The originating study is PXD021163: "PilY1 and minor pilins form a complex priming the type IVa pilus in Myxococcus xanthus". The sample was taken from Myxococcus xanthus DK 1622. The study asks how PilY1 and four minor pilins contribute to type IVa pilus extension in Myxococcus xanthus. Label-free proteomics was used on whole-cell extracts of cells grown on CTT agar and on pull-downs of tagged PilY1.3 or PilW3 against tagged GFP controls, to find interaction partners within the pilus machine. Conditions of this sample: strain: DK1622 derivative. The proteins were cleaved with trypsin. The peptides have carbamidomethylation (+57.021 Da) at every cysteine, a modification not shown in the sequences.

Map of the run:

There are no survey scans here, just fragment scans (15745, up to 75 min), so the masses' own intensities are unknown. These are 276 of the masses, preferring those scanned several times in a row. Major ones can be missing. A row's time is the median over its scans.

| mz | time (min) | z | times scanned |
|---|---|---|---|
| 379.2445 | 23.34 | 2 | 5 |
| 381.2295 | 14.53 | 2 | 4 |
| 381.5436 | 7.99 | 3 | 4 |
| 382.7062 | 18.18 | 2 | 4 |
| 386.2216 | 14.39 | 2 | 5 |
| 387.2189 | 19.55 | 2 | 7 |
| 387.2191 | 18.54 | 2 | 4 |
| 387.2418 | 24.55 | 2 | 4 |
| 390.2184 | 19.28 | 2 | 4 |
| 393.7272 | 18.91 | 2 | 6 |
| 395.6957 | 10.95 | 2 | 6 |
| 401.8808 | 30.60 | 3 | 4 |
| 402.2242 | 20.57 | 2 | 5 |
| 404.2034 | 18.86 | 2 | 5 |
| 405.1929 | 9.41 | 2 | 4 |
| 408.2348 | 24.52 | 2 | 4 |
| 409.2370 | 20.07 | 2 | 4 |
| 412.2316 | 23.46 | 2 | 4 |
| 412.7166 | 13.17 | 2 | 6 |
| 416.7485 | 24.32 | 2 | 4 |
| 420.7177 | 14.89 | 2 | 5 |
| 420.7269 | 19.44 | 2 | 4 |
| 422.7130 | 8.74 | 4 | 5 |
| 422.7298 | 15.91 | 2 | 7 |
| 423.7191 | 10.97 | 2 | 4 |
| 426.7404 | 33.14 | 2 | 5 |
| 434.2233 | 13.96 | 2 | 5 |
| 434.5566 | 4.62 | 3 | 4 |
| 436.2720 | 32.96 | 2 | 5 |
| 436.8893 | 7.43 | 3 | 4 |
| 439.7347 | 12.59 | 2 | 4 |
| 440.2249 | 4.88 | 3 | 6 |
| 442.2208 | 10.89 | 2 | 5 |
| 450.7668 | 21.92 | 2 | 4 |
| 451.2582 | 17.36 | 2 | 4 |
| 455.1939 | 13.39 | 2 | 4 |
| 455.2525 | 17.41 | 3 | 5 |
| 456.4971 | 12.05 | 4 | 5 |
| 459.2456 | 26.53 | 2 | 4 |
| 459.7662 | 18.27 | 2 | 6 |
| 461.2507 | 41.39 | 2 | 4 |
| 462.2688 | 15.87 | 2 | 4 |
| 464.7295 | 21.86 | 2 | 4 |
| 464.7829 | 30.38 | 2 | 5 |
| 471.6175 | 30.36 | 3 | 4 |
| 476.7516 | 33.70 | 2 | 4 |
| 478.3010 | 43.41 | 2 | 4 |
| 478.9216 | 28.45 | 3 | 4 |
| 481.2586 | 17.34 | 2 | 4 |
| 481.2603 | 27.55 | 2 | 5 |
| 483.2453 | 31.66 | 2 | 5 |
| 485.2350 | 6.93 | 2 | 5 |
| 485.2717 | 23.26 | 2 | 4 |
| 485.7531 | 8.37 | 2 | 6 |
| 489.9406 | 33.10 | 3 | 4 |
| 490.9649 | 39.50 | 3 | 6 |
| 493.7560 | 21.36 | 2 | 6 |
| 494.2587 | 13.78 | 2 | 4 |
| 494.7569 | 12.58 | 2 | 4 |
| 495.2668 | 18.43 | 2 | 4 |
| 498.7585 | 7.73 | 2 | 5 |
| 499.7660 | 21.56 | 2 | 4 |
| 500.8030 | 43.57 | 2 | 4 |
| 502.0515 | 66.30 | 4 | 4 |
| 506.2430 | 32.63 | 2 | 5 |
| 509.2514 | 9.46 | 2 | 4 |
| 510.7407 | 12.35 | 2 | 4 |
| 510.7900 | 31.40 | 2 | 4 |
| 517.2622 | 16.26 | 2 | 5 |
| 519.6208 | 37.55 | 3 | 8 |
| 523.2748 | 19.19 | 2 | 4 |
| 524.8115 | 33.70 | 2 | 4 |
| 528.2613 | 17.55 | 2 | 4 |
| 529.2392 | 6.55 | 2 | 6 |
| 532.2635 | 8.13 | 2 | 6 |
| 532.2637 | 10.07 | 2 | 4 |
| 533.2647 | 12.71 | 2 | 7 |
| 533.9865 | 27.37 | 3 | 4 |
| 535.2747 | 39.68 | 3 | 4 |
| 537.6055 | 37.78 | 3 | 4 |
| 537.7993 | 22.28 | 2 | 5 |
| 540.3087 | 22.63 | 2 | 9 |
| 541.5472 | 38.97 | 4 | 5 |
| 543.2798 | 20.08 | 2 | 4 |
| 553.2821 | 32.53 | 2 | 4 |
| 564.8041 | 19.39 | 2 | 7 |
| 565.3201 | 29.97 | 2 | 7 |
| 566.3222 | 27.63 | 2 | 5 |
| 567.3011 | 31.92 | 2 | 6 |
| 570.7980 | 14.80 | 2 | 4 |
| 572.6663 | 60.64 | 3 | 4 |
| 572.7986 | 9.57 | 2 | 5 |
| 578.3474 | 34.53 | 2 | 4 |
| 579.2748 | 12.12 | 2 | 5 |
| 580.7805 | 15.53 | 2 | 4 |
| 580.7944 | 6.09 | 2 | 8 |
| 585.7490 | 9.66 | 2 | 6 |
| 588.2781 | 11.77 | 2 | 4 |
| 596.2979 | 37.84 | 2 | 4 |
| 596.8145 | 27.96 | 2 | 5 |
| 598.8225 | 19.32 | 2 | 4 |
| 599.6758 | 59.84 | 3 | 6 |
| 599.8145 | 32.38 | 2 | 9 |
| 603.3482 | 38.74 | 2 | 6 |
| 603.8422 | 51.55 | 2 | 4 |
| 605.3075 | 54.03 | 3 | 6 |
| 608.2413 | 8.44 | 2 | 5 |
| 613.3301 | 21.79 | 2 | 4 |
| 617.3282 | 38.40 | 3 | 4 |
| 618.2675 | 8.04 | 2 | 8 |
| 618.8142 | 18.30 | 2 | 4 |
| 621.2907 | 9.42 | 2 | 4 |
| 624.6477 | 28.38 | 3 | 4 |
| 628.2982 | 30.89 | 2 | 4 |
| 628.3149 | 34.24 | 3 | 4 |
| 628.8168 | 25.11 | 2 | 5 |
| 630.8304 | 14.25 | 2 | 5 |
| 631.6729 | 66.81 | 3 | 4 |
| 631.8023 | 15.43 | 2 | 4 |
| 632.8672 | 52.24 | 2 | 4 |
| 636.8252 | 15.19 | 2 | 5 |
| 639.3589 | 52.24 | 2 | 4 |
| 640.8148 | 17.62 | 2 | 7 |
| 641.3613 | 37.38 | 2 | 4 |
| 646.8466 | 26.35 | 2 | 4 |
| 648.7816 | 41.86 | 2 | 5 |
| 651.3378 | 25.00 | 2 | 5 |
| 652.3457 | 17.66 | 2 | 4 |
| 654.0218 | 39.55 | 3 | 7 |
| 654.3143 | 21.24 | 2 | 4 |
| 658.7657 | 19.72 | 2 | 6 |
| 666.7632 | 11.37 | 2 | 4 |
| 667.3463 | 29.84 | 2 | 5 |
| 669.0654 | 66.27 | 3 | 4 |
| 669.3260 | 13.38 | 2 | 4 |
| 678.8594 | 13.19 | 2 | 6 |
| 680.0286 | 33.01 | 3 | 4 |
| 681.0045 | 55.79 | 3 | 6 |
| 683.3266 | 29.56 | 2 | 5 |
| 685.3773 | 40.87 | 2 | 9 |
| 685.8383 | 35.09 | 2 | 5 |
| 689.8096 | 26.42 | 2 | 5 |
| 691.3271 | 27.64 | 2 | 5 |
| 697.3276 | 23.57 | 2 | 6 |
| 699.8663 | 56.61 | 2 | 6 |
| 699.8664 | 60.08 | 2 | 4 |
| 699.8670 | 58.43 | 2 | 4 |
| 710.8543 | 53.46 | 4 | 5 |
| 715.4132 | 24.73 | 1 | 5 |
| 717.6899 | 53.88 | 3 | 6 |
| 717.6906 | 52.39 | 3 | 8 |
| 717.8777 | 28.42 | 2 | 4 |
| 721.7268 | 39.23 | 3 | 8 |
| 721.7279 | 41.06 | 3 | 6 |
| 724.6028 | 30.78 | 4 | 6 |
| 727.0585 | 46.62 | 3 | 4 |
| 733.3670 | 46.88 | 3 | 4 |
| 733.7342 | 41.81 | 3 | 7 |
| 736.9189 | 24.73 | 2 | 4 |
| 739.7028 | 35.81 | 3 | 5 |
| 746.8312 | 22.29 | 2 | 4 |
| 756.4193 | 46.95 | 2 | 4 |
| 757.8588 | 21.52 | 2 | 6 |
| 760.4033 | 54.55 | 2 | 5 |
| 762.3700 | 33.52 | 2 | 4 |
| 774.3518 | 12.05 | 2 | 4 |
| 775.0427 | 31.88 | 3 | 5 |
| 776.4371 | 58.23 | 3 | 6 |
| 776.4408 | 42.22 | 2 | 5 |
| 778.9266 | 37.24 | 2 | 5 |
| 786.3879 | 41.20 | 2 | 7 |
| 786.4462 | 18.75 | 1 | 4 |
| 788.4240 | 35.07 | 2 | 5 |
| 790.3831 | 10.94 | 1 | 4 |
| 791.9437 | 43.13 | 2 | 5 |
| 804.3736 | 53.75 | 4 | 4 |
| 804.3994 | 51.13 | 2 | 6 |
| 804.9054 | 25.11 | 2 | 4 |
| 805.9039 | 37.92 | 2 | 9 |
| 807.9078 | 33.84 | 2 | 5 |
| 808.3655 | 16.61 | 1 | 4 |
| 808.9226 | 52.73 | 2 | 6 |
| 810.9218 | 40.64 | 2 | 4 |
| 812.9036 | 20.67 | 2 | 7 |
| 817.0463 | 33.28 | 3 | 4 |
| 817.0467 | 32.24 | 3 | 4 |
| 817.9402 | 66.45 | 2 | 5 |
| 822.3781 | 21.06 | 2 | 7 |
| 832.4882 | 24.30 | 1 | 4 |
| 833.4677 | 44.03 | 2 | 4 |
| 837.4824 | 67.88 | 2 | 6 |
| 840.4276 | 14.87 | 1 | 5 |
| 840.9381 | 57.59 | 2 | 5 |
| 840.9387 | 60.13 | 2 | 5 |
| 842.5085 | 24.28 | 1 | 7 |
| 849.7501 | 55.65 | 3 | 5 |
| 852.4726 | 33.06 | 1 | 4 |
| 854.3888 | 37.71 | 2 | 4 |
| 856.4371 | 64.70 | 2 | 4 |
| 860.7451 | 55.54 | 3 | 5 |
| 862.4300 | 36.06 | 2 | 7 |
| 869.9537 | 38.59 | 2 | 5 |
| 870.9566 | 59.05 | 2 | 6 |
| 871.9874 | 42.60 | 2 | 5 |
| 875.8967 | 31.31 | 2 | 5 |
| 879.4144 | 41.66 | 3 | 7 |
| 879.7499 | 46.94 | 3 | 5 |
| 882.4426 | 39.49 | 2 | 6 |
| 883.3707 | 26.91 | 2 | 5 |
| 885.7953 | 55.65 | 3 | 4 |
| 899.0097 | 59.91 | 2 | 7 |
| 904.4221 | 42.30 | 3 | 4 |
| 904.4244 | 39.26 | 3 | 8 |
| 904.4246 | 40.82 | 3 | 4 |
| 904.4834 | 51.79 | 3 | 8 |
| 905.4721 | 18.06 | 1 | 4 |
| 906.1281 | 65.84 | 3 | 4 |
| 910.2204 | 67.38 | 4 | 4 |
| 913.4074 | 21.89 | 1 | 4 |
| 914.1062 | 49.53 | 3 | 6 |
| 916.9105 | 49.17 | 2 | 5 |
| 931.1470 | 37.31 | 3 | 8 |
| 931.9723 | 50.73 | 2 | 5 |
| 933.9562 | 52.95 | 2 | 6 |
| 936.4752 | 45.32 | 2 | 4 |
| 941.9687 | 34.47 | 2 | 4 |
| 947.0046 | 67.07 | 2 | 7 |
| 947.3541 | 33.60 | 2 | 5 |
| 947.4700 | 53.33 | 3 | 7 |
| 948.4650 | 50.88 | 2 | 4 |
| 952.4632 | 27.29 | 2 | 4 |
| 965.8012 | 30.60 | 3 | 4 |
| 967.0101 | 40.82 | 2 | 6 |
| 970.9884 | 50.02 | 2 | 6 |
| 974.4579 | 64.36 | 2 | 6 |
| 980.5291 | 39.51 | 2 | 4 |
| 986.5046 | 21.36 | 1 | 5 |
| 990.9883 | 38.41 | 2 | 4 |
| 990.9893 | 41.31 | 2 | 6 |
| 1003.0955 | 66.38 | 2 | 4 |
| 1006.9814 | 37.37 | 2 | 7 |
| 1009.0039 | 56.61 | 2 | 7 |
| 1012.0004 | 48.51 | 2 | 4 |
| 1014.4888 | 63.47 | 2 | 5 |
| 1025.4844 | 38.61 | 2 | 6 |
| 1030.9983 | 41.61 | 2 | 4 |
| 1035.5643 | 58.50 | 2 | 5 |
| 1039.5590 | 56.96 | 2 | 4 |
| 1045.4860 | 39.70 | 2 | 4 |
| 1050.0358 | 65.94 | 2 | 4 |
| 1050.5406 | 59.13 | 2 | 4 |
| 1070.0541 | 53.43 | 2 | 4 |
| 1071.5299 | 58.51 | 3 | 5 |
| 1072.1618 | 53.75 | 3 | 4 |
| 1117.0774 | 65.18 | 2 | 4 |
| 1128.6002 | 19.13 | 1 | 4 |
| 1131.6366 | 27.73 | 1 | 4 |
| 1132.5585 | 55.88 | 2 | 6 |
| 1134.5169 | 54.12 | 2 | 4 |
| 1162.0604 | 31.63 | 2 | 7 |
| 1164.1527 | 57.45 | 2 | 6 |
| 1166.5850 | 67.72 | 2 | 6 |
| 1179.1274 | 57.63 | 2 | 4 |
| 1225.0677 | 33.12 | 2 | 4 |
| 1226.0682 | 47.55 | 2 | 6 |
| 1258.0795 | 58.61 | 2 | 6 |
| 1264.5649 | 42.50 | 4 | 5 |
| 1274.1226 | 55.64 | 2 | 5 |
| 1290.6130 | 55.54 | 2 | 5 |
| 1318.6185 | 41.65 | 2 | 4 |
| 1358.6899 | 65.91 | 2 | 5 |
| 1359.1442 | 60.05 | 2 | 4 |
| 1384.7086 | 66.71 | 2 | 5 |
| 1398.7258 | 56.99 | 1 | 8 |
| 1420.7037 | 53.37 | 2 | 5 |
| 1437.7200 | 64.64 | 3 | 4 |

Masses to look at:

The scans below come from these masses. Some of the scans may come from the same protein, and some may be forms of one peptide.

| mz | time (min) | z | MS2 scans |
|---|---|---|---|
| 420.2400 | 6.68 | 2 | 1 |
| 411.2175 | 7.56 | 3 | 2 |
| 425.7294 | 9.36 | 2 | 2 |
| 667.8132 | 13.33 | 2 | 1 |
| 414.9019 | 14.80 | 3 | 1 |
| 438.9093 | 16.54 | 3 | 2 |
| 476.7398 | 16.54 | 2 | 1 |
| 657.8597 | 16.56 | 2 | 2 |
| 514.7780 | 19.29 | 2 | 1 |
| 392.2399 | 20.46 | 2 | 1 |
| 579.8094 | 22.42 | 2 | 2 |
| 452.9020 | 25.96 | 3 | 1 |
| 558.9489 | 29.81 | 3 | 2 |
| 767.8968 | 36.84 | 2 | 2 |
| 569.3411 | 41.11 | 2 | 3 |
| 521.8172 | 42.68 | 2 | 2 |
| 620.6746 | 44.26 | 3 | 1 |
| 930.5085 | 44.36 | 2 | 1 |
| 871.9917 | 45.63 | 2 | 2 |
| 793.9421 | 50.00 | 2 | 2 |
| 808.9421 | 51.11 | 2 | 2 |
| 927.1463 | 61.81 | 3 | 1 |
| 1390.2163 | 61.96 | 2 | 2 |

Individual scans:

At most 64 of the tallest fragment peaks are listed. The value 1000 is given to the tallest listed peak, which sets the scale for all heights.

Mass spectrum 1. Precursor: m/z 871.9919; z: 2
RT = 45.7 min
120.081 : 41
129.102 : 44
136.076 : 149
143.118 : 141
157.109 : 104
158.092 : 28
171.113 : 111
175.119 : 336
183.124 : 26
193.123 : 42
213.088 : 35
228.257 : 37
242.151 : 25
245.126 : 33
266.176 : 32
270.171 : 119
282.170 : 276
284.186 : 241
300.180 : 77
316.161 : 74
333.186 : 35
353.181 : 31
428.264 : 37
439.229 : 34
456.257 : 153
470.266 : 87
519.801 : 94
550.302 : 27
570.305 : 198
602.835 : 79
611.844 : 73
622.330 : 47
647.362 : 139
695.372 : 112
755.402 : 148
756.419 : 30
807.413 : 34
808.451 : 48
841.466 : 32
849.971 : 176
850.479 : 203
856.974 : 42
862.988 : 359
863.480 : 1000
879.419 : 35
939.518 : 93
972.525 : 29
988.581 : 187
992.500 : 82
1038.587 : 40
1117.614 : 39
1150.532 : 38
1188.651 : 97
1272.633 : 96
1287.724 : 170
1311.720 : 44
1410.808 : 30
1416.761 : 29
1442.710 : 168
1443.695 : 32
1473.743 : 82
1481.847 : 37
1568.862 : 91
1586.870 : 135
Ion assignments:
175.119 → y1
333.186 → y3
988.581 → y10
1117.614 → y11
1188.651 → y12
1287.724 → y13
1416.761 → y14
1586.870 → y16
456.257 → b4
755.402 → b7
939.518 → b9
470.266 → b9^2
1038.587 → b10
519.801 → b10^2
1311.720 → b13
1410.808 → b14
1481.847 → b15
1568.862 → b16
157.109 → y1-H2O
158.092 → y1-NH3
245.126 → y2-NH3
316.161 → y3-NH3
550.302 → y11-H2O^2
439.229 → b4-NH3
611.844 → b12-H2O^2
647.362 → b13-H2O^2
428.264 → a4
862.988 → p-H2O^2
863.480 → p-NH3^2
143.118 → int(AV-CO)
171.113 → int(AV)
242.151 → int(AVA)
Matches:
- RAVEVAEALVTTAVASR [0.99]
Protein: Efflux transporter, HAE1 family, outer membrane efflux protein (MXAN_5030, Q1D2D8)

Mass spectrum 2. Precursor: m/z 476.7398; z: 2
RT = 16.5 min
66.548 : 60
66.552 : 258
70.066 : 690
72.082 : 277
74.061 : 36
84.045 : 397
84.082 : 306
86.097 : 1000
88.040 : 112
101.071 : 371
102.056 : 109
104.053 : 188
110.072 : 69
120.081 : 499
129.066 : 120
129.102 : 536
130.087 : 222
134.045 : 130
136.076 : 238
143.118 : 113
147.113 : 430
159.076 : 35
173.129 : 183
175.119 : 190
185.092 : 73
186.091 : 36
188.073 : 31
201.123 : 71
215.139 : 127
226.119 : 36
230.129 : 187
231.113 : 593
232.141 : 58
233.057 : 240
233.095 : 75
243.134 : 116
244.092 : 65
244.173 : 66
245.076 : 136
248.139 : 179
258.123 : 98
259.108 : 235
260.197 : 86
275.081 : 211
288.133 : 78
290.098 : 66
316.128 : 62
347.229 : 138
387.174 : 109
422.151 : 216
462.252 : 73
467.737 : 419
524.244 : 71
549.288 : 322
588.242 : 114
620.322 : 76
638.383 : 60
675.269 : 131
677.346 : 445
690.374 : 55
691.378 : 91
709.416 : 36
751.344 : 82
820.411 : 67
Ion assignments:
147.113 → y1
260.197 → y2
347.229 → y3
462.252 → y4
549.288 → y5
620.322 → y6
677.346 → y7
129.102 → y1-H2O
130.087 → y1-NH3
258.123 → b2-H2O
259.108 → b2-NH3
316.128 → b3-NH3
588.242 → b6-H2O
675.269 → b7-H2O
101.071 → a1
248.139 → a2
467.737 → p-H2O^2
129.066 → int(GA)
159.076 → int(AS)
173.129 → int(SL-CO)
201.123 → int(SL)
290.098 → int(SDS)
84.045 → imm(Q-NH3)
84.082 → imm(K-NH3)
86.097 → imm(L/I)
88.040 → imm(D)
120.081 → imm(F)
Matches:
- QFGASDSLK [0.99]
Protein: Ribosome hibernation promoting factor (yfiA, Q1DDE8)

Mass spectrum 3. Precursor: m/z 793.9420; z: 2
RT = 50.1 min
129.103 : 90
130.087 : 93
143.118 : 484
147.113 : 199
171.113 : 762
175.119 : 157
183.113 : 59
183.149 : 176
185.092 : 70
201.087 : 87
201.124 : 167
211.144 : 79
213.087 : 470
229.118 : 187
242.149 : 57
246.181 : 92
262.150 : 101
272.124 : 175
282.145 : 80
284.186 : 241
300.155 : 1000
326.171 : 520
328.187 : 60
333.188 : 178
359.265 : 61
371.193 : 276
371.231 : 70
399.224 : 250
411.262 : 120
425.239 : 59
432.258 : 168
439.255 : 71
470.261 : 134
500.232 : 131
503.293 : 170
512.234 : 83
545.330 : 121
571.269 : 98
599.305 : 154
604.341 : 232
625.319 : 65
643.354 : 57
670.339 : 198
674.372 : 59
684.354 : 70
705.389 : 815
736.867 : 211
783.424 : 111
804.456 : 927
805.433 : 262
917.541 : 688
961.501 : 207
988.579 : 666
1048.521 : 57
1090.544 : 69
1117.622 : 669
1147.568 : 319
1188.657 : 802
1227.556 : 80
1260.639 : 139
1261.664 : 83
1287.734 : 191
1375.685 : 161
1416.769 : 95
Relative to scan 1, this peptide measures about 156.10 Da lighter. Shared peaks include scan 1's y1, y3, y10, y11, y12, y13 and y14. Moved by the same mass: that scan's b4 to 300.155 (b3 here), b7 to 599.305 (b6 here), b9 to 783.424 (b8 here).
Ion assignments:
175.119 → y1
262.150 → y2
333.188 → y3
432.258 → y4
503.293 → y5
604.341 → y6
705.389 → y7
804.456 → y8
917.541 → y9
988.579 → y10
1117.622 → y11
1188.657 → y12
1287.734 → y13
1416.769 → y14
171.113 → b2
300.155 → b3
399.224 → b4
470.261 → b5
599.305 → b6
670.339 → b7
783.424 → b8
282.145 → b3-H2O
143.118 → a2
371.231 → a4
183.113 → int(VT-H2O)
201.087 → int(AE)
201.124 → int(VT)
229.118 → int(VE)
242.149 → int(AVA)
272.124 → int(AEA)
328.187 → int(VEV)
371.193 → int(VAEA)
Matches:
- AVEVAEALVTTAVASR [0.99]
Protein: Efflux transporter, HAE1 family, outer membrane efflux protein (MXAN_5030, Q1D2D8)

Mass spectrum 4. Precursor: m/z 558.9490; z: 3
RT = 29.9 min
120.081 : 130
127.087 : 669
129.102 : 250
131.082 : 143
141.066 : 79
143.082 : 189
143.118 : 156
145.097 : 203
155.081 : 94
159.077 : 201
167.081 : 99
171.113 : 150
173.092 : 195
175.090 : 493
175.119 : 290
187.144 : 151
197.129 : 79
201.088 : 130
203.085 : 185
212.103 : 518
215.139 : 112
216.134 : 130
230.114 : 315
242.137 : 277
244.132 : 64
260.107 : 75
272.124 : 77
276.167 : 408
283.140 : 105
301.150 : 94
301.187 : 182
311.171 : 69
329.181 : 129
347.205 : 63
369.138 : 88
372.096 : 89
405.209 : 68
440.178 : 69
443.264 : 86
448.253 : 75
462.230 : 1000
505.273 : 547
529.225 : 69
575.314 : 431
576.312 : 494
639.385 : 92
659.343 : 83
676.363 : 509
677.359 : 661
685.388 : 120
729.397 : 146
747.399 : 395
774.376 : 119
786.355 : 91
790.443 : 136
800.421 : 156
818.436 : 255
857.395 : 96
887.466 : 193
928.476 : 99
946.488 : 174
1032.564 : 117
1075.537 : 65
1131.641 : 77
Ion assignments:
175.119 → y1
276.167 → y2
405.209 → y3
462.230 → y4
575.314 → y5
676.363 → y6
747.399 → y7
818.436 → y8
946.488 → y10
1075.537 → y11
159.077 → b2
230.114 → b3
329.181 → b4
786.355 → b9
857.395 → b10
800.421 → y8-H2O
928.476 → y10-H2O
141.066 → b2-H2O
212.103 → b3-H2O
311.171 → b4-H2O
131.082 → a2
301.187 → a4
143.082 → int(AA)
143.118 → int(AV-CO)
145.097 → int(AT-CO)
155.081 → int(AT-H2O)
171.113 → int(AV)
173.092 → int(AT)
187.144 → int(TL-CO)
197.129 → int(TL-H2O)
201.088 → int(AE)
215.139 → int(TL)
272.124 → int(AAE)
Matches:
- ASAVAAEEGAAATLGETR [0.99]
Protein: Efflux transporter, HAE1 family, outer membrane efflux protein (MXAN_5030, Q1D2D8)
Probable second peptide in the scan: AMGASKVELLTAGTTAR (3+, m/z 559.64): b2 203.085, b3 260.107, y3 347.205, y4 448.253, y5 505.273, y6 576.312, y7 677.359, b8 774.376, y8 790.443, b9 887.466, y10 1032.564, y11 1131.641

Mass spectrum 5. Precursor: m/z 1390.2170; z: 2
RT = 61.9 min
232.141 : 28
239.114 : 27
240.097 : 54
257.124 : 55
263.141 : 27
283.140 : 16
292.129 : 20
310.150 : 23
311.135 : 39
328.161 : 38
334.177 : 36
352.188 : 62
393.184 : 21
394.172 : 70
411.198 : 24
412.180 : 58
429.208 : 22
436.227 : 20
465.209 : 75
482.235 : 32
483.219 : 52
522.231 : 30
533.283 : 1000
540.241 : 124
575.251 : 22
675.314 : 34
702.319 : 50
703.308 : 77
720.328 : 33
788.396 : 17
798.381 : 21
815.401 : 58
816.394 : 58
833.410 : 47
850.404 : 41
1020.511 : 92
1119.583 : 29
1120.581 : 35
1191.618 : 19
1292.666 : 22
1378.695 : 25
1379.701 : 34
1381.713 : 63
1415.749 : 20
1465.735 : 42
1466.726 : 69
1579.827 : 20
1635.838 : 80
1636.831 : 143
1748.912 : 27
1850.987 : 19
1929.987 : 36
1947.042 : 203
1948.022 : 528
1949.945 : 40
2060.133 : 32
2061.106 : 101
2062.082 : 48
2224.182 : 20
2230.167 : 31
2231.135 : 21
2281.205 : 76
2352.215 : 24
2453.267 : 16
Ion assignments:
232.141 → y2
436.227 → y4
533.283 → y5
850.404 → y8
1020.511 → y10
1119.583 → y11
1378.695 → y14
1465.735 → y15
1635.838 → y17
1748.912 → y18
1947.042 → y20
2060.133 → y21
257.124 → b2
328.161 → b3
429.208 → b4
720.328 → b7
833.410 → b8
1929.987 → y20-NH3
239.114 → b2-H2O
240.097 → b2-NH3
310.150 → b3-H2O
311.135 → b3-NH3
411.198 → b4-H2O
412.180 → b4-NH3
482.235 → b5-H2O
483.219 → b5-NH3
540.241 → b6-NH3
702.319 → b7-H2O
703.308 → b7-NH3
815.401 → b8-H2O
816.394 → b8-NH3
1381.713 → p-NH3^2
292.129 → int(AGY)
334.177 → int(GYL)
1120.581 → y11 13C
1379.701 → y14 13C
1466.726 → y15 13C
1636.831 → y17 13C
Matches:
- QQATAGYLPTLGLSSTAVGLTTDPGFGR [0.99]
Protein: Efflux transporter, HAE1 family, outer membrane efflux protein (MXAN_5030, Q1D2D8)

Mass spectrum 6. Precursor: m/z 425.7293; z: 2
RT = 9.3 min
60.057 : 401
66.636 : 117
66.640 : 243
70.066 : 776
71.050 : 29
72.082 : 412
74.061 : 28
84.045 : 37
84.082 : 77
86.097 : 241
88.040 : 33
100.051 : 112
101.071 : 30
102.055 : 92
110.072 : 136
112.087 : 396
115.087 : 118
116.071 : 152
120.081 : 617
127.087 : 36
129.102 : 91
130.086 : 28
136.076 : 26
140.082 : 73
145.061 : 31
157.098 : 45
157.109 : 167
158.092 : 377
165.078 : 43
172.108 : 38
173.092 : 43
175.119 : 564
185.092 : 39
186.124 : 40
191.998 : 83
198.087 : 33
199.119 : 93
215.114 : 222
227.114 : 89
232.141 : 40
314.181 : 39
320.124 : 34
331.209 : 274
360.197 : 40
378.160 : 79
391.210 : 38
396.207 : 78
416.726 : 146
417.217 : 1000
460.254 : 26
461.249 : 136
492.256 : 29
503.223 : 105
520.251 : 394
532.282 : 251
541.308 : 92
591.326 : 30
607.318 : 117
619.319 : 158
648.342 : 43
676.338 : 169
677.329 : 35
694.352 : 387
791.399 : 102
Ion assignments:
175.119 → y1
232.141 → y2
331.209 → y3
460.254 → y4
607.318 → y5
694.352 → y6
391.210 → b3
520.251 → b4
619.319 → b5
676.338 → b6
157.109 → y1-H2O
158.092 → y1-NH3
215.114 → y2-NH3
314.181 → y3-NH3
677.329 → y6-NH3
227.114 → b2-NH3
503.223 → b4-NH3
492.256 → a4
591.326 → a5
648.342 → a6
416.726 → p-H2O^2
417.217 → p-NH3^2
129.102 → int(VG-CO)
157.098 → int(VG)
72.082 → imm(V)
84.045 → imm(E-H2O)
102.055 → imm(E)
112.087 → imm(R-NH3)
120.081 → imm(F)
Matches:
- RSFEVGR [0.99]
Protein: Efflux transporter, HAE1 family, outer membrane efflux protein (MXAN_5030, Q1D2D8)
Probable second peptide in the scan: DGFATGQR (2+, m/z 426.20): b3 320.124, y3 360.197, y4 461.249, y5 532.282

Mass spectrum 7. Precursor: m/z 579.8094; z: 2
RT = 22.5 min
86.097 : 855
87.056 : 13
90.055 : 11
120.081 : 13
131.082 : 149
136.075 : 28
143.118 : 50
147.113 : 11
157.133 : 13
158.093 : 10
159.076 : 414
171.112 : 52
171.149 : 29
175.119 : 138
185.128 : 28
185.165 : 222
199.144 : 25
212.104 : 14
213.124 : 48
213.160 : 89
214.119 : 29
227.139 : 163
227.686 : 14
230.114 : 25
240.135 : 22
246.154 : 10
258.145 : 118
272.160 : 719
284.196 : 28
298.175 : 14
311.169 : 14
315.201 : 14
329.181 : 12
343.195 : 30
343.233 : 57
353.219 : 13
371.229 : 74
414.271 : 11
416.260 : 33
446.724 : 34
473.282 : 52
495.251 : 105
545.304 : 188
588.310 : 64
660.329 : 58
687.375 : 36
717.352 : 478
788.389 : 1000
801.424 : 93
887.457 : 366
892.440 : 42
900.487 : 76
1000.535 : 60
Ion assignments:
175.119 → y1
416.260 → y3
545.304 → y4
660.329 → y5
717.352 → y6
788.389 → y7
887.457 → y8
1000.535 → y9
159.076 → b2
272.160 → b3
371.229 → b4
158.093 → y1-NH3
353.219 → b4-H2O
131.082 → a2
343.233 → a4
143.118 → int(VA-CO)
157.133 → int(AL-CO)
171.112 → int(VA)
185.128 → int(AL)
185.165 → int(LV-CO)
213.160 → int(LV)
284.196 → int(ALV)
86.097 → imm(L/I)
Matches:
- SALVAGDEQLR [0.99]
Protein: Efflux transporter, HAE1 family, outer membrane efflux protein (MXAN_5030, Q1D2D8)
Probable second peptide in the scan: SAVVNVDVQAR (2+, m/z 579.32): y2 246.154, b3 258.145, y4 473.282, y5 588.310, y6 687.375, y7 801.424, y8 900.487

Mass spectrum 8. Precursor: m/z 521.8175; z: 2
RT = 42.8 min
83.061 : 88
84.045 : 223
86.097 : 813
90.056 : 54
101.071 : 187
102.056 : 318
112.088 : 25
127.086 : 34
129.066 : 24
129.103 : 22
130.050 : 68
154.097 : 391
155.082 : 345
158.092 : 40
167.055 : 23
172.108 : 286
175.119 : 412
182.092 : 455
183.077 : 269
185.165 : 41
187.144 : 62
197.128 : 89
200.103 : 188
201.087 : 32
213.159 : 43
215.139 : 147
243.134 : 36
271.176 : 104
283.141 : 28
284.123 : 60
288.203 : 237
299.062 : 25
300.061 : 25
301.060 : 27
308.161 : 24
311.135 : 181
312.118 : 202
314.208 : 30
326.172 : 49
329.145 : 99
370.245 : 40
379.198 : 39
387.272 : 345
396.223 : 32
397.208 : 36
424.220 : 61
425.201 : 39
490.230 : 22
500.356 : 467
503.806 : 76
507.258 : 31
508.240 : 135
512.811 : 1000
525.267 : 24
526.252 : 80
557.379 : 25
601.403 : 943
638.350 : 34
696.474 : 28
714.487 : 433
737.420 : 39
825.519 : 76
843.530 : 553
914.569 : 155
Ion assignments:
175.119 → y1
288.203 → y2
387.272 → y3
500.356 → y4
601.403 → y5
714.487 → y6
843.530 → y7
914.569 → y8
200.103 → b2
329.145 → b3
158.092 → y1-NH3
271.176 → y2-NH3
370.245 → y3-NH3
696.474 → y6-H2O
825.519 → y7-H2O
182.092 → b2-H2O
183.077 → b2-NH3
311.135 → b3-H2O
312.118 → b3-NH3
424.220 → b4-H2O
425.201 → b4-NH3
525.267 → b5-H2O
526.252 → b5-NH3
638.350 → b6-H2O
737.420 → b7-H2O
101.071 → a1
172.108 → a2
512.811 → p-H2O^2
185.165 → int(LV-CO)
187.144 → int(LT-CO)
197.128 → int(LT-H2O)
201.087 → int(AE)
213.159 → int(LV)
215.139 → int(LT)
243.134 → int(EL)
314.208 → int(TLV)
84.045 → imm(E-H2O)
86.097 → imm(L/I)
102.056 → imm(E)
112.088 → imm(R-NH3)
Matches:
- QAELTLVLR [0.99]
Protein: Efflux transporter, HAE1 family, outer membrane efflux protein (MXAN_5030, Q1D2D8)

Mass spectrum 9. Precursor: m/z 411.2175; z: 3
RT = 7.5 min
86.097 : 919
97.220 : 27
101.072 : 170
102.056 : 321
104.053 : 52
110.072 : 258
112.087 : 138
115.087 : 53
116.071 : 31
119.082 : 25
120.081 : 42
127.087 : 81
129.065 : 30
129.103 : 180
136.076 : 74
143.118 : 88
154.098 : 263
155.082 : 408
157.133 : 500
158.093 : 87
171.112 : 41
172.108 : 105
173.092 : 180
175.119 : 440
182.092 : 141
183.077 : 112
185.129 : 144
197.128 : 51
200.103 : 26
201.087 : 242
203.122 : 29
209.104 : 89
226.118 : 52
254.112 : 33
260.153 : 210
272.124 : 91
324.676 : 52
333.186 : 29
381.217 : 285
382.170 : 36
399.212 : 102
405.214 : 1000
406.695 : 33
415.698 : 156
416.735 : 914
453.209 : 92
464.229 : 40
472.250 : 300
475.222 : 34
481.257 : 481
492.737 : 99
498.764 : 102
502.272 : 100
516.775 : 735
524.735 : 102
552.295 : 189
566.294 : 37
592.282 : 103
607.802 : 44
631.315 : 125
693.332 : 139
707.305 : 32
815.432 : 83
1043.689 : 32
Ion assignments:
175.119 → y1
260.153 → y4^2
324.676 → y5^2
381.217 → y6^2
416.735 → y7^2
481.257 → y8^2
516.775 → y9^2
552.295 → y10^2
200.103 → b2
158.093 → y1-NH3
502.272 → y4-NH3
631.315 → y5-NH3
815.432 → y7-NH3
472.250 → y8-H2O^2
182.092 → b2-H2O
183.077 → b2-NH3
254.112 → b3-NH3
382.170 → b4-H2O
453.209 → b5-H2O
566.294 → b6-H2O
101.072 → a1
172.108 → a2
405.214 → p-H2O^3
157.133 → int(AL-CO)
173.092 → int(AE-CO)
185.129 → int(AL)
201.087 → int(AE)
272.124 → int(AAE)
86.097 → imm(L/I)
102.056 → imm(E)
112.087 → imm(R-NH3)
Matches:
- QAAEALESTRR [0.99]
Protein: Efflux transporter, HAE1 family, outer membrane efflux protein (MXAN_5030, Q1D2D8)

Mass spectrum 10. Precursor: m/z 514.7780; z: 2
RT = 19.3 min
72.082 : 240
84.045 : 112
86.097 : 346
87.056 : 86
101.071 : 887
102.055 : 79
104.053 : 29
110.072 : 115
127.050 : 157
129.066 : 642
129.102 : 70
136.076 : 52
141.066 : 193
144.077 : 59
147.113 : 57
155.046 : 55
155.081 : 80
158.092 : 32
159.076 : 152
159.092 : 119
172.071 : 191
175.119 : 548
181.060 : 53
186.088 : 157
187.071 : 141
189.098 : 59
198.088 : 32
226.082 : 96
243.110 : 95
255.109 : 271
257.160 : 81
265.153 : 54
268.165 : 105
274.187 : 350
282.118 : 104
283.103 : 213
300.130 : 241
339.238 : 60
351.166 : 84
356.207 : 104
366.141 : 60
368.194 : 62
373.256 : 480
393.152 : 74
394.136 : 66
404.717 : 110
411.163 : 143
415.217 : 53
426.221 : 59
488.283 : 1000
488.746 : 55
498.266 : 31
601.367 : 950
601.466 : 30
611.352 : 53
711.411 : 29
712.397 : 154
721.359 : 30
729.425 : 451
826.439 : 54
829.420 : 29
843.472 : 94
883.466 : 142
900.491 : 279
Ion assignments:
175.119 → y1
274.187 → y2
373.256 → y3
488.283 → y4
601.367 → y5
729.425 → y6
843.472 → y7
900.491 → y8
129.066 → b2
186.088 → b3
300.130 → b4
257.160 → y2-NH3
711.411 → y6-H2O
712.397 → y6-NH3
826.439 → y7-NH3
883.466 → y8-NH3
282.118 → b4-H2O
283.103 → b4-NH3
411.163 → b5-NH3
101.071 → a2
158.092 → a3
144.077 → int(GN-CO)
172.071 → int(GN)
243.110 → int(NQ)
72.082 → imm(V)
84.045 → imm(Q-NH3)
86.097 → imm(L/I)
87.056 → imm(N)
Matches:
- GAGNQLDVVR [0.99]
Protein: Efflux transporter, HAE1 family, outer membrane efflux protein (MXAN_5030, Q1D2D8)

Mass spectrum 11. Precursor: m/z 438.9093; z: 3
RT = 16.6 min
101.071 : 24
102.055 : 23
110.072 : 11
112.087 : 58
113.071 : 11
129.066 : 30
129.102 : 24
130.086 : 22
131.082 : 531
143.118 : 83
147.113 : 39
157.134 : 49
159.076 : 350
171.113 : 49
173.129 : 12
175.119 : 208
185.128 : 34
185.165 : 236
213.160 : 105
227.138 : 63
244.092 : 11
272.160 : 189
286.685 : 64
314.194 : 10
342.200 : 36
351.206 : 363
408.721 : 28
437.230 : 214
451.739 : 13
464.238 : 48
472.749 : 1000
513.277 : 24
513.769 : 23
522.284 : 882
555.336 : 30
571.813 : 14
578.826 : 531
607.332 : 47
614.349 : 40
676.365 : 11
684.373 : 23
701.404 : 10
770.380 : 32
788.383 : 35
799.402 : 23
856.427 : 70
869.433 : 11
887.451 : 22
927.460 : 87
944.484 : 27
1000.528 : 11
Compared with scan 7, the neutral mass is about 156.10 Da heavier. Recurring here: scan 7's b2, b3 and y1. Shifted by that mass: that scan's y4 to 701.404 (y5 here), y7 to 944.484 (y8 here).
Ion assignments:
175.119 → y1
286.685 → y4^2
701.404 → y5
351.206 → y5^2
408.721 → y6^2
437.230 → y7^2
944.484 → y8
472.749 → y8^2
522.284 → y9^2
578.826 → y10^2
614.349 → y11^2
159.076 → b2
272.160 → b3
314.194 → y2-NH3
555.336 → y4-NH3
684.373 → y5-NH3
342.200 → y5-H2O^2
799.402 → y6-NH3
856.427 → y7-NH3
927.460 → y8-NH3
464.238 → y8-NH3^2
513.277 → y9-H2O^2
513.769 → y9-NH3^2
131.082 → a2
129.066 → int(AG)
143.118 → int(VA-CO)
157.134 → int(AL-CO)
171.113 → int(VA)
185.128 → int(AL)
185.165 → int(LV-CO)
213.160 → int(LV)
244.092 → int(AGD)
101.071 → imm(Q)
102.055 → imm(E)
112.087 → imm(R-NH3)
Matches:
- SALVAGDEQLRR [0.99]
Protein: Efflux transporter, HAE1 family, outer membrane efflux protein (MXAN_5030, Q1D2D8)

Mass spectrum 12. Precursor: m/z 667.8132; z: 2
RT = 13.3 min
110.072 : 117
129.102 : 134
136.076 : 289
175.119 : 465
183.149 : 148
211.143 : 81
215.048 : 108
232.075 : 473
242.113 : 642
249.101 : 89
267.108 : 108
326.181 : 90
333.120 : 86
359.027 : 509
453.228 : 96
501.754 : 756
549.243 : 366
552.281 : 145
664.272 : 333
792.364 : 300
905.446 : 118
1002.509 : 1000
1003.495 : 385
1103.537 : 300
Ion assignments:
175.119 → y1
549.243 → y4
664.272 → y5
792.364 → y6
905.446 → y7
453.228 → y7^2
1002.509 → y8
501.754 → y8^2
1103.537 → y9
552.281 → y9^2
232.075 → b2
333.120 → b3
183.149 → int(PL-CO)
211.143 → int(PL)
Matches:
- ACTPLKDMNER [0.99]
Protein: Efflux transporter, HAE1 family, outer membrane efflux protein (MXAN_5030, Q1D2D8)

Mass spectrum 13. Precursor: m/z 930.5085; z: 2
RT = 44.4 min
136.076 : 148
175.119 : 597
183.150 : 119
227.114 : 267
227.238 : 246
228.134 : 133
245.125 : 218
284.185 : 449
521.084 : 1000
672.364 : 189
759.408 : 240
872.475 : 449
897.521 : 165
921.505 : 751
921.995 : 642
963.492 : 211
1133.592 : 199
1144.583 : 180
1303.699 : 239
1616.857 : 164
Ion assignments:
175.119 → y1
759.408 → y8
963.492 → y10
1133.592 → y12
1303.699 → y14
1616.857 → y17
897.521 → b9
672.364 → b14^2
245.125 → y2-NH3
227.114 → b2-NH3
921.505 → p-H2O^2
921.995 → p-NH3^2
228.134 → int(AVG)
Matches:
- SREALGLAVGFGNAVGVSR [0.90]
Protein: Efflux transporter, HAE1 family, outer membrane efflux protein (MXAN_5030, Q1D2D8)

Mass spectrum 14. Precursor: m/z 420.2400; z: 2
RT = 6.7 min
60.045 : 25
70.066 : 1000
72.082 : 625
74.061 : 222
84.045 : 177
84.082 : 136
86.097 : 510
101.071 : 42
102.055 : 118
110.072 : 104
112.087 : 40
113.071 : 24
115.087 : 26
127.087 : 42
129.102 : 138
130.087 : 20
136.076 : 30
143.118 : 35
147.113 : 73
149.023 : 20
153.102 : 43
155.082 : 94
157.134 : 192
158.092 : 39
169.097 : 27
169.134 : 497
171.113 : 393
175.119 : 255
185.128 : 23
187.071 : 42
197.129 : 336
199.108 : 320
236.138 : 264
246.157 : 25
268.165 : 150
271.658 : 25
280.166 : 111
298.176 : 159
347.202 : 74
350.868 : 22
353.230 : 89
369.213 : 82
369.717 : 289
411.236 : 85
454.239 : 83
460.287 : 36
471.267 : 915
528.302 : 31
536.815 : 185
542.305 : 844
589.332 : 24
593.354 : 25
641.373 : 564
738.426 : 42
Ion assignments:
175.119 → y1
471.267 → y4
236.138 → y4^2
542.305 → y5
271.658 → y5^2
641.373 → y6
738.426 → y7
369.717 → y7^2
199.108 → b2
298.176 → b3
369.213 → b4
158.092 → y1-NH3
454.239 → y4-NH3
280.166 → b3-H2O
74.061 → a1
171.113 → a2
411.236 → p-H2O^2
169.097 → int(AP)
169.134 → int(PV-CO)
197.129 → int(PV)
268.165 → int(PVA)
70.066 → imm(P)
72.082 → imm(V)
84.045 → imm(Q-NH3)
101.071 → imm(Q)
112.087 → imm(R-NH3)
Matches:
- TPVAPAQR [0.98]
Protein: Efflux transporter, HAE1 family, outer membrane efflux protein (MXAN_5030, Q1D2D8)

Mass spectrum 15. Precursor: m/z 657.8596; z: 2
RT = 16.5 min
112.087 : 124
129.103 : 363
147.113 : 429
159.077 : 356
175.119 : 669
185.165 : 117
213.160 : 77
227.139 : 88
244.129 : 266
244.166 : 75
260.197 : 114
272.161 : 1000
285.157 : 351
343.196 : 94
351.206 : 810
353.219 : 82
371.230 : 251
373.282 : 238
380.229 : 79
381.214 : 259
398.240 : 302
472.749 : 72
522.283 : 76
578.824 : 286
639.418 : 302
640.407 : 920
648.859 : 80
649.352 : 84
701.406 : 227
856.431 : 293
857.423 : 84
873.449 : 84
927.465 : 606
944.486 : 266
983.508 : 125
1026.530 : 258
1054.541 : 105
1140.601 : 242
Same neutral mass as scan 11, at another charge and at about the same time. Recurring here: scan 11's b2, b3, y1, y5, y8, y8^2, y9^2 and y10^2.
Ion assignments:
175.119 → y1
701.406 → y5
873.449 → y7
944.486 → y8
472.749 → y8^2
522.283 → y9^2
578.824 → y10^2
159.077 → b2
272.161 → b3
371.230 → b4
1140.601 → b11
856.431 → y7-NH3
927.465 → y8-NH3
1026.530 → y9-NH3
353.219 → b4-H2O
244.166 → a3
648.859 → p-H2O^2
649.352 → p-NH3^2
185.165 → int(LV-CO)
213.160 → int(LV)
112.087 → imm(R-NH3)
Matches:
- SALVAGDEQLRR [0.99]
Protein: Efflux transporter, HAE1 family, outer membrane efflux protein (MXAN_5030, Q1D2D8)

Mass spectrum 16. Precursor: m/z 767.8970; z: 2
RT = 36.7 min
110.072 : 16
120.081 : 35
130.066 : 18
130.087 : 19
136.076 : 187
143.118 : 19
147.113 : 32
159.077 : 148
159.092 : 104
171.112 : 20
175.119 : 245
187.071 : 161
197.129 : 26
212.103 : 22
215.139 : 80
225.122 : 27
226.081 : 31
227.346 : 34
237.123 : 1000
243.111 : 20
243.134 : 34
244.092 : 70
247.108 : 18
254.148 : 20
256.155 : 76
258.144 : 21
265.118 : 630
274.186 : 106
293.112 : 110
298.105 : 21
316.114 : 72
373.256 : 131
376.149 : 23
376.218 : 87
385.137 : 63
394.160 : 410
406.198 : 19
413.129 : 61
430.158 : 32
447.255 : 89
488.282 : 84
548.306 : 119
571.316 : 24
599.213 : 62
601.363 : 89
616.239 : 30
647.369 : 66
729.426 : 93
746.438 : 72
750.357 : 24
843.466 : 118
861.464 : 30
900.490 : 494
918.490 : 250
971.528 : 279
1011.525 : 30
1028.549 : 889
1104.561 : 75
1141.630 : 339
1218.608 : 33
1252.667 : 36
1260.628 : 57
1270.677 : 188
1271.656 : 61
Compared with scan 10, this peptide measures about 506.24 Da heavier. The peaks in common include that scan's y1, y2, y3, y4, y5, y6, y7 and y8.
Ion assignments:
175.119 → y1
274.186 → y2
373.256 → y3
488.282 → y4
601.363 → y5
729.426 → y6
843.466 → y7
900.490 → y8
971.528 → y9
1028.549 → y10
1141.630 → y11
571.316 → y11^2
1270.677 → y12
265.118 → b2
394.160 → b3
1011.525 → y10-NH3
1252.667 → y12-H2O
247.108 → b2-H2O
376.149 → b3-H2O
237.123 → a2
143.118 → int(LG-CO)
171.112 → int(LG)
215.139 → int(EL-CO)
225.122 → int(EL-H2O)
243.111 → int(NQ)
243.134 → int(EL)
293.112 → int(YE)
406.198 → int(YEL)
136.076 → imm(Y)
Matches:
- TYELGAGNQLDVVR [0.99]
Protein: Efflux transporter, HAE1 family, outer membrane efflux protein (MXAN_5030, Q1D2D8)

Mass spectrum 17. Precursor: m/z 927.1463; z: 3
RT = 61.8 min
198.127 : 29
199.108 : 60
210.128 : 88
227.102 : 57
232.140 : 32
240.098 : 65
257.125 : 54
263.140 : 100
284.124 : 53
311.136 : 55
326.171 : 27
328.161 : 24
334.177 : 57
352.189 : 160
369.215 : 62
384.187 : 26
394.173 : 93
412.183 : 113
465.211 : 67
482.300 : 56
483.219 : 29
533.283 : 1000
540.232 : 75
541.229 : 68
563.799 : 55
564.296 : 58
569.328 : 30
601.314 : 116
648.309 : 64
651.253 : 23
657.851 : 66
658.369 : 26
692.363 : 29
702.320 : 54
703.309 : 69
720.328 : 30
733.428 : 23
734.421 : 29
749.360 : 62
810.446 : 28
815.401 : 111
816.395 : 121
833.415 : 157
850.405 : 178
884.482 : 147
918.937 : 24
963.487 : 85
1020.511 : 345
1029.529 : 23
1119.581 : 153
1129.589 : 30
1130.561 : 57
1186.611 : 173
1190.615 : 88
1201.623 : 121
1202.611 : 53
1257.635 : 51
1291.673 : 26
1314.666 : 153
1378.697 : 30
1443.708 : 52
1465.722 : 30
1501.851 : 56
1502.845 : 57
Same neutral mass as scan 5, in a different charge state and at about the same time. Recurring here: scan 5's b8, y2, y5, y8, y10, y11, y14 and y15.
Ion assignments:
232.140 → y2
533.283 → y5
648.309 → y6
749.360 → y7
850.405 → y8
963.487 → y9
1020.511 → y10
1119.581 → y11
1190.615 → y12
1291.673 → y13
1378.697 → y14
1465.722 → y15
257.125 → b2
328.161 → b3
720.328 → b7
833.415 → b8
1201.623 → b12
240.098 → b2-NH3
311.136 → b3-NH3
412.183 → b4-NH3
483.219 → b5-NH3
702.320 → b7-H2O
703.309 → b7-NH3
815.401 → b8-H2O
816.395 → b8-NH3
199.108 → int(PT)
334.177 → int(GYL)
369.215 → int(PTLG)
482.300 → int(PTLGL)
569.328 → int(PTLGLS)
Matches:
- QQATAGYLPTLGLSSTAVGLTTDPGFGR [0.99]
Protein: Efflux transporter, HAE1 family, outer membrane efflux protein (MXAN_5030, Q1D2D8)

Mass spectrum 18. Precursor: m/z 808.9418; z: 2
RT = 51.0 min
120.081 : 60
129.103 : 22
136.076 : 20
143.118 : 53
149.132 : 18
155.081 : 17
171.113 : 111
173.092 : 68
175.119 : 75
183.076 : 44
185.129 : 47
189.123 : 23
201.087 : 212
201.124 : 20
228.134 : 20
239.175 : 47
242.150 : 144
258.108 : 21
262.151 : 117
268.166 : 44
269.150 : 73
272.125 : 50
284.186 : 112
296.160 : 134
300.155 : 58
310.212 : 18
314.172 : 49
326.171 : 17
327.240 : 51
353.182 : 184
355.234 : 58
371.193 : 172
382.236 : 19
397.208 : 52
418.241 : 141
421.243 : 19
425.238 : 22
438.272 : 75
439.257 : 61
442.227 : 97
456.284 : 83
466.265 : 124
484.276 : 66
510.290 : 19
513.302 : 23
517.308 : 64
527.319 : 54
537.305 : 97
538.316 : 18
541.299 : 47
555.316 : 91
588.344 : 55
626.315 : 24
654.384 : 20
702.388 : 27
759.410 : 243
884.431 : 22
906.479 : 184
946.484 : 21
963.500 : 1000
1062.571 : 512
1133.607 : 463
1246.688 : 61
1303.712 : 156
Against scan 13, the neutral mass is about 243.13 Da lighter. The peaks in common include that scan's y1, y8, y10, y12 and y14. Moved by the same mass: that scan's b9 to 654.384 (b7 here).
Ion assignments:
175.119 → y1
262.151 → y2
418.241 → y4
517.308 → y5
588.344 → y6
702.388 → y7
759.410 → y8
906.479 → y9
963.500 → y10
1062.571 → y11
1133.607 → y12
1246.688 → y13
1303.712 → y14
201.087 → b2
314.172 → b3
371.193 → b4
484.276 → b5
555.316 → b6
654.384 → b7
183.076 → b2-H2O
296.160 → b3-H2O
353.182 → b4-H2O
466.265 → b5-H2O
537.305 → b6-H2O
173.092 → a2
456.284 → a5
527.319 → a6
143.118 → int(LG-CO)
171.113 → int(LG)
185.129 → int(AL)
228.134 → int(AVG)
242.150 → int(ALG)
355.234 → int(ALGL)
120.081 → imm(F)
Matches:
- EALGLAVGFGNAVGVSR [0.99]
Protein: Efflux transporter, HAE1 family, outer membrane efflux protein (MXAN_5030, Q1D2D8)

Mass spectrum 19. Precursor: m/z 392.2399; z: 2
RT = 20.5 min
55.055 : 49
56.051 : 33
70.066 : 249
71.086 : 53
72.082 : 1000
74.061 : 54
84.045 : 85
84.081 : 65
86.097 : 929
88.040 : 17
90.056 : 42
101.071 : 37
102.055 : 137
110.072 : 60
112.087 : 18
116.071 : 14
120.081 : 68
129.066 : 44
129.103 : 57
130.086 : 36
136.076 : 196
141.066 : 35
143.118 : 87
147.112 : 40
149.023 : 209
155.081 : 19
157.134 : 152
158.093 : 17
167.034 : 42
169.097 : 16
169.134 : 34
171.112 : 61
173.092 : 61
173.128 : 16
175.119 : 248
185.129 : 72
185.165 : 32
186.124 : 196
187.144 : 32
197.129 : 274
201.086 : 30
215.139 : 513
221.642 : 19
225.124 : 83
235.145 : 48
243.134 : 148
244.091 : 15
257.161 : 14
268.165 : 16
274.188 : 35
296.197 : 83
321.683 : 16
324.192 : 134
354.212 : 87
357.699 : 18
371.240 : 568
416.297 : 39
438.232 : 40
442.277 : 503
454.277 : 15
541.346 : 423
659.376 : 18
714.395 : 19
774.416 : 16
Ion assignments:
175.119 → y1
274.188 → y2
371.240 → y3
442.277 → y4
221.642 → y4^2
541.346 → y5
243.134 → b2
158.093 → y1-NH3
257.161 → y2-NH3
354.212 → y3-NH3
225.124 → b2-H2O
324.192 → b3-H2O
102.055 → a1
215.139 → a2
143.118 → int(VA-CO)
169.097 → int(AP)
169.134 → int(PV-CO)
171.112 → int(VA)
197.129 → int(PV)
268.165 → int(VAP)
70.066 → imm(P)
72.082 → imm(V)
84.045 → imm(E-H2O)
86.097 → imm(L/I)
112.087 → imm(R-NH3)
Matches:
- ELVAPVR [0.99]
Protein: Cytochrome c-type biogenesis protein CcmF (ccmF, Q1D7C1)

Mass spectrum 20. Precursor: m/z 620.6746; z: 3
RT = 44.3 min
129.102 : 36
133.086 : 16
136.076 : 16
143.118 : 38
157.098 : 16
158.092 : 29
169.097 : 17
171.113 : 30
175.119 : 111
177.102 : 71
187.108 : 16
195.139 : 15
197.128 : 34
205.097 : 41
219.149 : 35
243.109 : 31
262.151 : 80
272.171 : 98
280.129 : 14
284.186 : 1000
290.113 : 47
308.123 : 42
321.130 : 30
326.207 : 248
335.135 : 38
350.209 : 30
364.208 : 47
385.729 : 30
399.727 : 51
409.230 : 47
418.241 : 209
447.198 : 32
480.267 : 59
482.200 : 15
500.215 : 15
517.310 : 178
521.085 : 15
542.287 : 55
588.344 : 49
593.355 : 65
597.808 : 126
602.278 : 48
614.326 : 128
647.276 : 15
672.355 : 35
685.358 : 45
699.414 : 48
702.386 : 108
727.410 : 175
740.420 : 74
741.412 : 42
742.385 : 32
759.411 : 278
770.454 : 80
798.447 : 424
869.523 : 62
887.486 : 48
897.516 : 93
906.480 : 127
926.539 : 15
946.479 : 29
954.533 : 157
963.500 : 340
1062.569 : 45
Same neutral mass as scan 13, at another charge and at about the same time. Recurring here: that scan's b9, b14^2, y1, y8 and y10.
Ion assignments:
175.119 → y1
262.151 → y2
418.241 → y4
517.310 → y5
588.344 → y6
702.386 → y7
759.411 → y8
906.480 → y9
963.500 → y10
1062.569 → y11
614.326 → b6
727.410 → b7
364.208 → b7^2
798.447 → b8
399.727 → b8^2
897.516 → b9
954.533 → b10
672.355 → b14^2
158.092 → y1-NH3
685.358 → y7-NH3
742.385 → y8-NH3
946.479 → y10-NH3
699.414 → a7
770.454 → a8
869.523 → a9
926.539 → a10
129.102 → int(VG-CO)
143.118 → int(LG-CO)
157.098 → int(VG)
169.097 → int(VS-H2O)
171.113 → int(LG)
177.102 → int(GF-CO)
187.108 → int(VS)
205.097 → int(GF)
243.109 → int(GNA)
Matches:
- SREALGLAVGFGNAVGVSR [0.99]
Protein: Efflux transporter, HAE1 family, outer membrane efflux protein (MXAN_5030, Q1D2D8)

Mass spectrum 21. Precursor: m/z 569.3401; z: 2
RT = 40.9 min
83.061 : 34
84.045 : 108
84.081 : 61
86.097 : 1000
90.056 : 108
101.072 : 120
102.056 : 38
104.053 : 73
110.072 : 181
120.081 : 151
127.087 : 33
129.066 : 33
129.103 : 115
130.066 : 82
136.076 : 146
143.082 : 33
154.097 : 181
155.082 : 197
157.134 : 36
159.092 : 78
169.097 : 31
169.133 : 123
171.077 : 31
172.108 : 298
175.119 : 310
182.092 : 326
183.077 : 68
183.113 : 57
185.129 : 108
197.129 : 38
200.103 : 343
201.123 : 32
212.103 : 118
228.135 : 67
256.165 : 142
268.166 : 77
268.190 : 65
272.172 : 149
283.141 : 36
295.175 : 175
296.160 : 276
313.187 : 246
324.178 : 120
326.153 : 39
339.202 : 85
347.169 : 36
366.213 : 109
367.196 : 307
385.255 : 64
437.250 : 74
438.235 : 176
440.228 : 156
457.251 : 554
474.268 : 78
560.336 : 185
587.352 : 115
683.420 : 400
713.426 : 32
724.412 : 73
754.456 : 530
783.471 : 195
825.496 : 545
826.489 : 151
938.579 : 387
Ion assignments:
175.119 → y1
457.251 → y4
683.420 → y6
754.456 → y7
825.496 → y8
938.579 → y9
200.103 → b2
313.187 → b3
440.228 → y4-NH3
182.092 → b2-H2O
183.077 → b2-NH3
295.175 → b3-H2O
296.160 → b3-NH3
366.213 → b4-H2O
367.196 → b4-NH3
437.250 → b5-H2O
438.235 → b5-NH3
101.072 → a1
172.108 → a2
560.336 → p-H2O^2
143.082 → int(AA)
157.134 → int(AL-CO)
185.129 → int(AL)
212.103 → int(PN)
256.165 → int(ALA)
283.141 → int(PNA)
84.045 → imm(Q-NH3)
86.097 → imm(L/I)
Matches:
- QALAALLPNAR [0.99]
Protein: Efflux transporter, HAE1 family, outer membrane efflux protein (MXAN_5030, Q1D2D8)

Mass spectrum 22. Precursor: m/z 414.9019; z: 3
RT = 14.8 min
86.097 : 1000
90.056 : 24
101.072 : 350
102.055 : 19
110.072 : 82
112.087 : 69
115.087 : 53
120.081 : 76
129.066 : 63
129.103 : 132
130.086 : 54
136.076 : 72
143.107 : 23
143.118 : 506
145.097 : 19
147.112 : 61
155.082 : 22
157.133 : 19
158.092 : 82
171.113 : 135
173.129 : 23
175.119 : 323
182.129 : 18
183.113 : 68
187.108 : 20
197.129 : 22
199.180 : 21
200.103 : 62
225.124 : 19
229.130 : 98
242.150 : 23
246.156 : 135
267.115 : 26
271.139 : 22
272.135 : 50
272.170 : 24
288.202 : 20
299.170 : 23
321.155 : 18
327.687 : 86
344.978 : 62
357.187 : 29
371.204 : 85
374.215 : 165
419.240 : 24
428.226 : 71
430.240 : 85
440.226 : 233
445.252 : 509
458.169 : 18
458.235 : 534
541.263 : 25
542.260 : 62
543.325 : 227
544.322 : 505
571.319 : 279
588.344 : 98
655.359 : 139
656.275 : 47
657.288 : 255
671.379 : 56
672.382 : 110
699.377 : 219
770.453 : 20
Ion assignments:
175.119 → y1
246.156 → y2
374.215 → y3
445.252 → y4
544.322 → y5
672.382 → y6
272.135 → b2
371.204 → b3
458.235 → b4
571.319 → b5
699.377 → b6
158.092 → y1-NH3
229.130 → y2-NH3
357.187 → y3-NH3
428.226 → y4-NH3
440.226 → b4-H2O
430.240 → a4
543.325 → a5
671.379 → a6
143.118 → int(VA-CO)
171.113 → int(VA)
187.108 → int(VS)
200.103 → int(AQ)
242.150 → int(IQ)
271.139 → int(AQA)
299.170 → int(QVA)
86.097 → imm(L/I)
101.072 → imm(Q)
112.087 → imm(R-NH3)
Matches:
- RDVSIQVAQAR [0.99]
Protein: Efflux transporter, HAE1 family, outer membrane efflux protein (MXAN_5030, Q1D2D8)

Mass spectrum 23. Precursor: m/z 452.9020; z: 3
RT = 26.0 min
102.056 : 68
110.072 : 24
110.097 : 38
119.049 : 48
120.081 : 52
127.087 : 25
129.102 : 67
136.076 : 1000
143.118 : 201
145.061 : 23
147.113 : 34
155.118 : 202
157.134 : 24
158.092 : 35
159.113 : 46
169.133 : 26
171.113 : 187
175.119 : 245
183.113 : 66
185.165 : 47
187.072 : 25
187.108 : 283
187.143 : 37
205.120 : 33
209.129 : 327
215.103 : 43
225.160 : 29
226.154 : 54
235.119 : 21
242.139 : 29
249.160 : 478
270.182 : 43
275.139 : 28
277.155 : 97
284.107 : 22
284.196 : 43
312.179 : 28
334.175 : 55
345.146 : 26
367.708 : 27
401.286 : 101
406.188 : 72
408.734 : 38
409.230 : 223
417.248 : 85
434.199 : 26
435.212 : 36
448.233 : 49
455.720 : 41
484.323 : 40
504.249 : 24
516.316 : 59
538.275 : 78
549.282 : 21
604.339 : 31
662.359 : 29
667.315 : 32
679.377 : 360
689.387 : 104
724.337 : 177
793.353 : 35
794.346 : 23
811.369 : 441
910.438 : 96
Ion assignments:
175.119 → y1
312.179 → y2
409.230 → y3
205.120 → y3^2
538.275 → y4
667.315 → y5
724.337 → y6
811.369 → y7
406.188 → y7^2
910.438 → y8
455.720 → y8^2
277.155 → b2
334.175 → b3
158.092 → y1-NH3
793.353 → y7-H2O
794.346 → y7-NH3
249.160 → a2
143.118 → int(LG-CO)
145.061 → int(SG)
159.113 → int(VS-CO)
171.113 → int(LG)
187.072 → int(GE)
187.108 → int(VS)
235.119 → int(PH)
270.182 → int(GLV)
284.196 → int(LGL)
102.056 → imm(E)
110.072 → imm(H)
136.076 → imm(Y)
Matches:
- YLGLVSGEEPHR [0.99]
Protein: Cytochrome c-type biogenesis protein CcmF (ccmF, Q1D7C1)

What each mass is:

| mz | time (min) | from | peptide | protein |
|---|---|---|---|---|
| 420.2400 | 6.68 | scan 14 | TPVAPAQR | Efflux transporter, HAE1 family, outer membrane efflux protein (Q1D2D8) |
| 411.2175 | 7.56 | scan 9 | QAAEALESTRR | Efflux transporter, HAE1 family, outer membrane efflux protein (Q1D2D8) |
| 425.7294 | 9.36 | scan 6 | RSFEVGR | Efflux transporter, HAE1 family, outer membrane efflux protein (Q1D2D8) |
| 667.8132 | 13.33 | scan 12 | ACTPLKDMNER | Efflux transporter, HAE1 family, outer membrane efflux protein (Q1D2D8) |
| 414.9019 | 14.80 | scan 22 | RDVSIQVAQAR | Efflux transporter, HAE1 family, outer membrane efflux protein (Q1D2D8) |
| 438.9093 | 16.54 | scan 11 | SALVAGDEQLRR | Efflux transporter, HAE1 family, outer membrane efflux protein (Q1D2D8) |
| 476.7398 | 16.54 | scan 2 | QFGASDSLK | yfiA |
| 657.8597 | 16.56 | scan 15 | SALVAGDEQLRR | Efflux transporter, HAE1 family, outer membrane efflux protein (Q1D2D8) |
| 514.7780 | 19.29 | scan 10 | GAGNQLDVVR | Efflux transporter, HAE1 family, outer membrane efflux protein (Q1D2D8) |
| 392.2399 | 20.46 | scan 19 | ELVAPVR | ccmF |
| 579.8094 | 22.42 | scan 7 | SALVAGDEQLR | Efflux transporter, HAE1 family, outer membrane efflux protein (Q1D2D8) |
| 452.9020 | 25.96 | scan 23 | YLGLVSGEEPHR | ccmF |
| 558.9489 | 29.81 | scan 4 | ASAVAAEEGAAATLGETR | Efflux transporter, HAE1 family, outer membrane efflux protein (Q1D2D8) |
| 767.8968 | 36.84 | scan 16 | TYELGAGNQLDVVR | Efflux transporter, HAE1 family, outer membrane efflux protein (Q1D2D8) |
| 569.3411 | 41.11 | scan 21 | QALAALLPNAR | Efflux transporter, HAE1 family, outer membrane efflux protein (Q1D2D8) |
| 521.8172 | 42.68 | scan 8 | QAELTLVLR | Efflux transporter, HAE1 family, outer membrane efflux protein (Q1D2D8) |
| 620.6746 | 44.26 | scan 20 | SREALGLAVGFGNAVGVSR | Efflux transporter, HAE1 family, outer membrane efflux protein (Q1D2D8) |
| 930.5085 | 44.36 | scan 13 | SREALGLAVGFGNAVGVSR | Efflux transporter, HAE1 family, outer membrane efflux protein (Q1D2D8) |
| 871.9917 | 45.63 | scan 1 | RAVEVAEALVTTAVASR | Efflux transporter, HAE1 family, outer membrane efflux protein (Q1D2D8) |
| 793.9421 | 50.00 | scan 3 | AVEVAEALVTTAVASR | Efflux transporter, HAE1 family, outer membrane efflux protein (Q1D2D8) |
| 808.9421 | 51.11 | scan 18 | EALGLAVGFGNAVGVSR | Efflux transporter, HAE1 family, outer membrane efflux protein (Q1D2D8) |
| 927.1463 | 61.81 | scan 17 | QQATAGYLPTLGLSSTAVGLTTDPGFGR | Efflux transporter, HAE1 family, outer membrane efflux protein (Q1D2D8) |
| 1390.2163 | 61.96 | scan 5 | QQATAGYLPTLGLSSTAVGLTTDPGFGR | Efflux transporter, HAE1 family, outer membrane efflux protein (Q1D2D8) |

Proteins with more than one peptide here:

- Scans 1, 3, 4, 5, 6, 7, 8, 9, 10, 11, 12, 13, 14, 15, 16, 17, 18, 20, 21 and 22: 17 peptides of Efflux transporter, HAE1 family, outer membrane efflux protein (MXAN_5030, Q1D2D8). These scans cover residues 40-47, 82-92, 151-168, 209-222, 232-262, 276-286, 304-331, 364-401, 413-419 and 434-442 of its 462 residues.
- Scans 19 and 23: 2 peptides of Cytochrome c-type biogenesis protein CcmF (ccmF, Q1D7C1). These scans cover residues 467-473 and 543-554 of its 673 residues.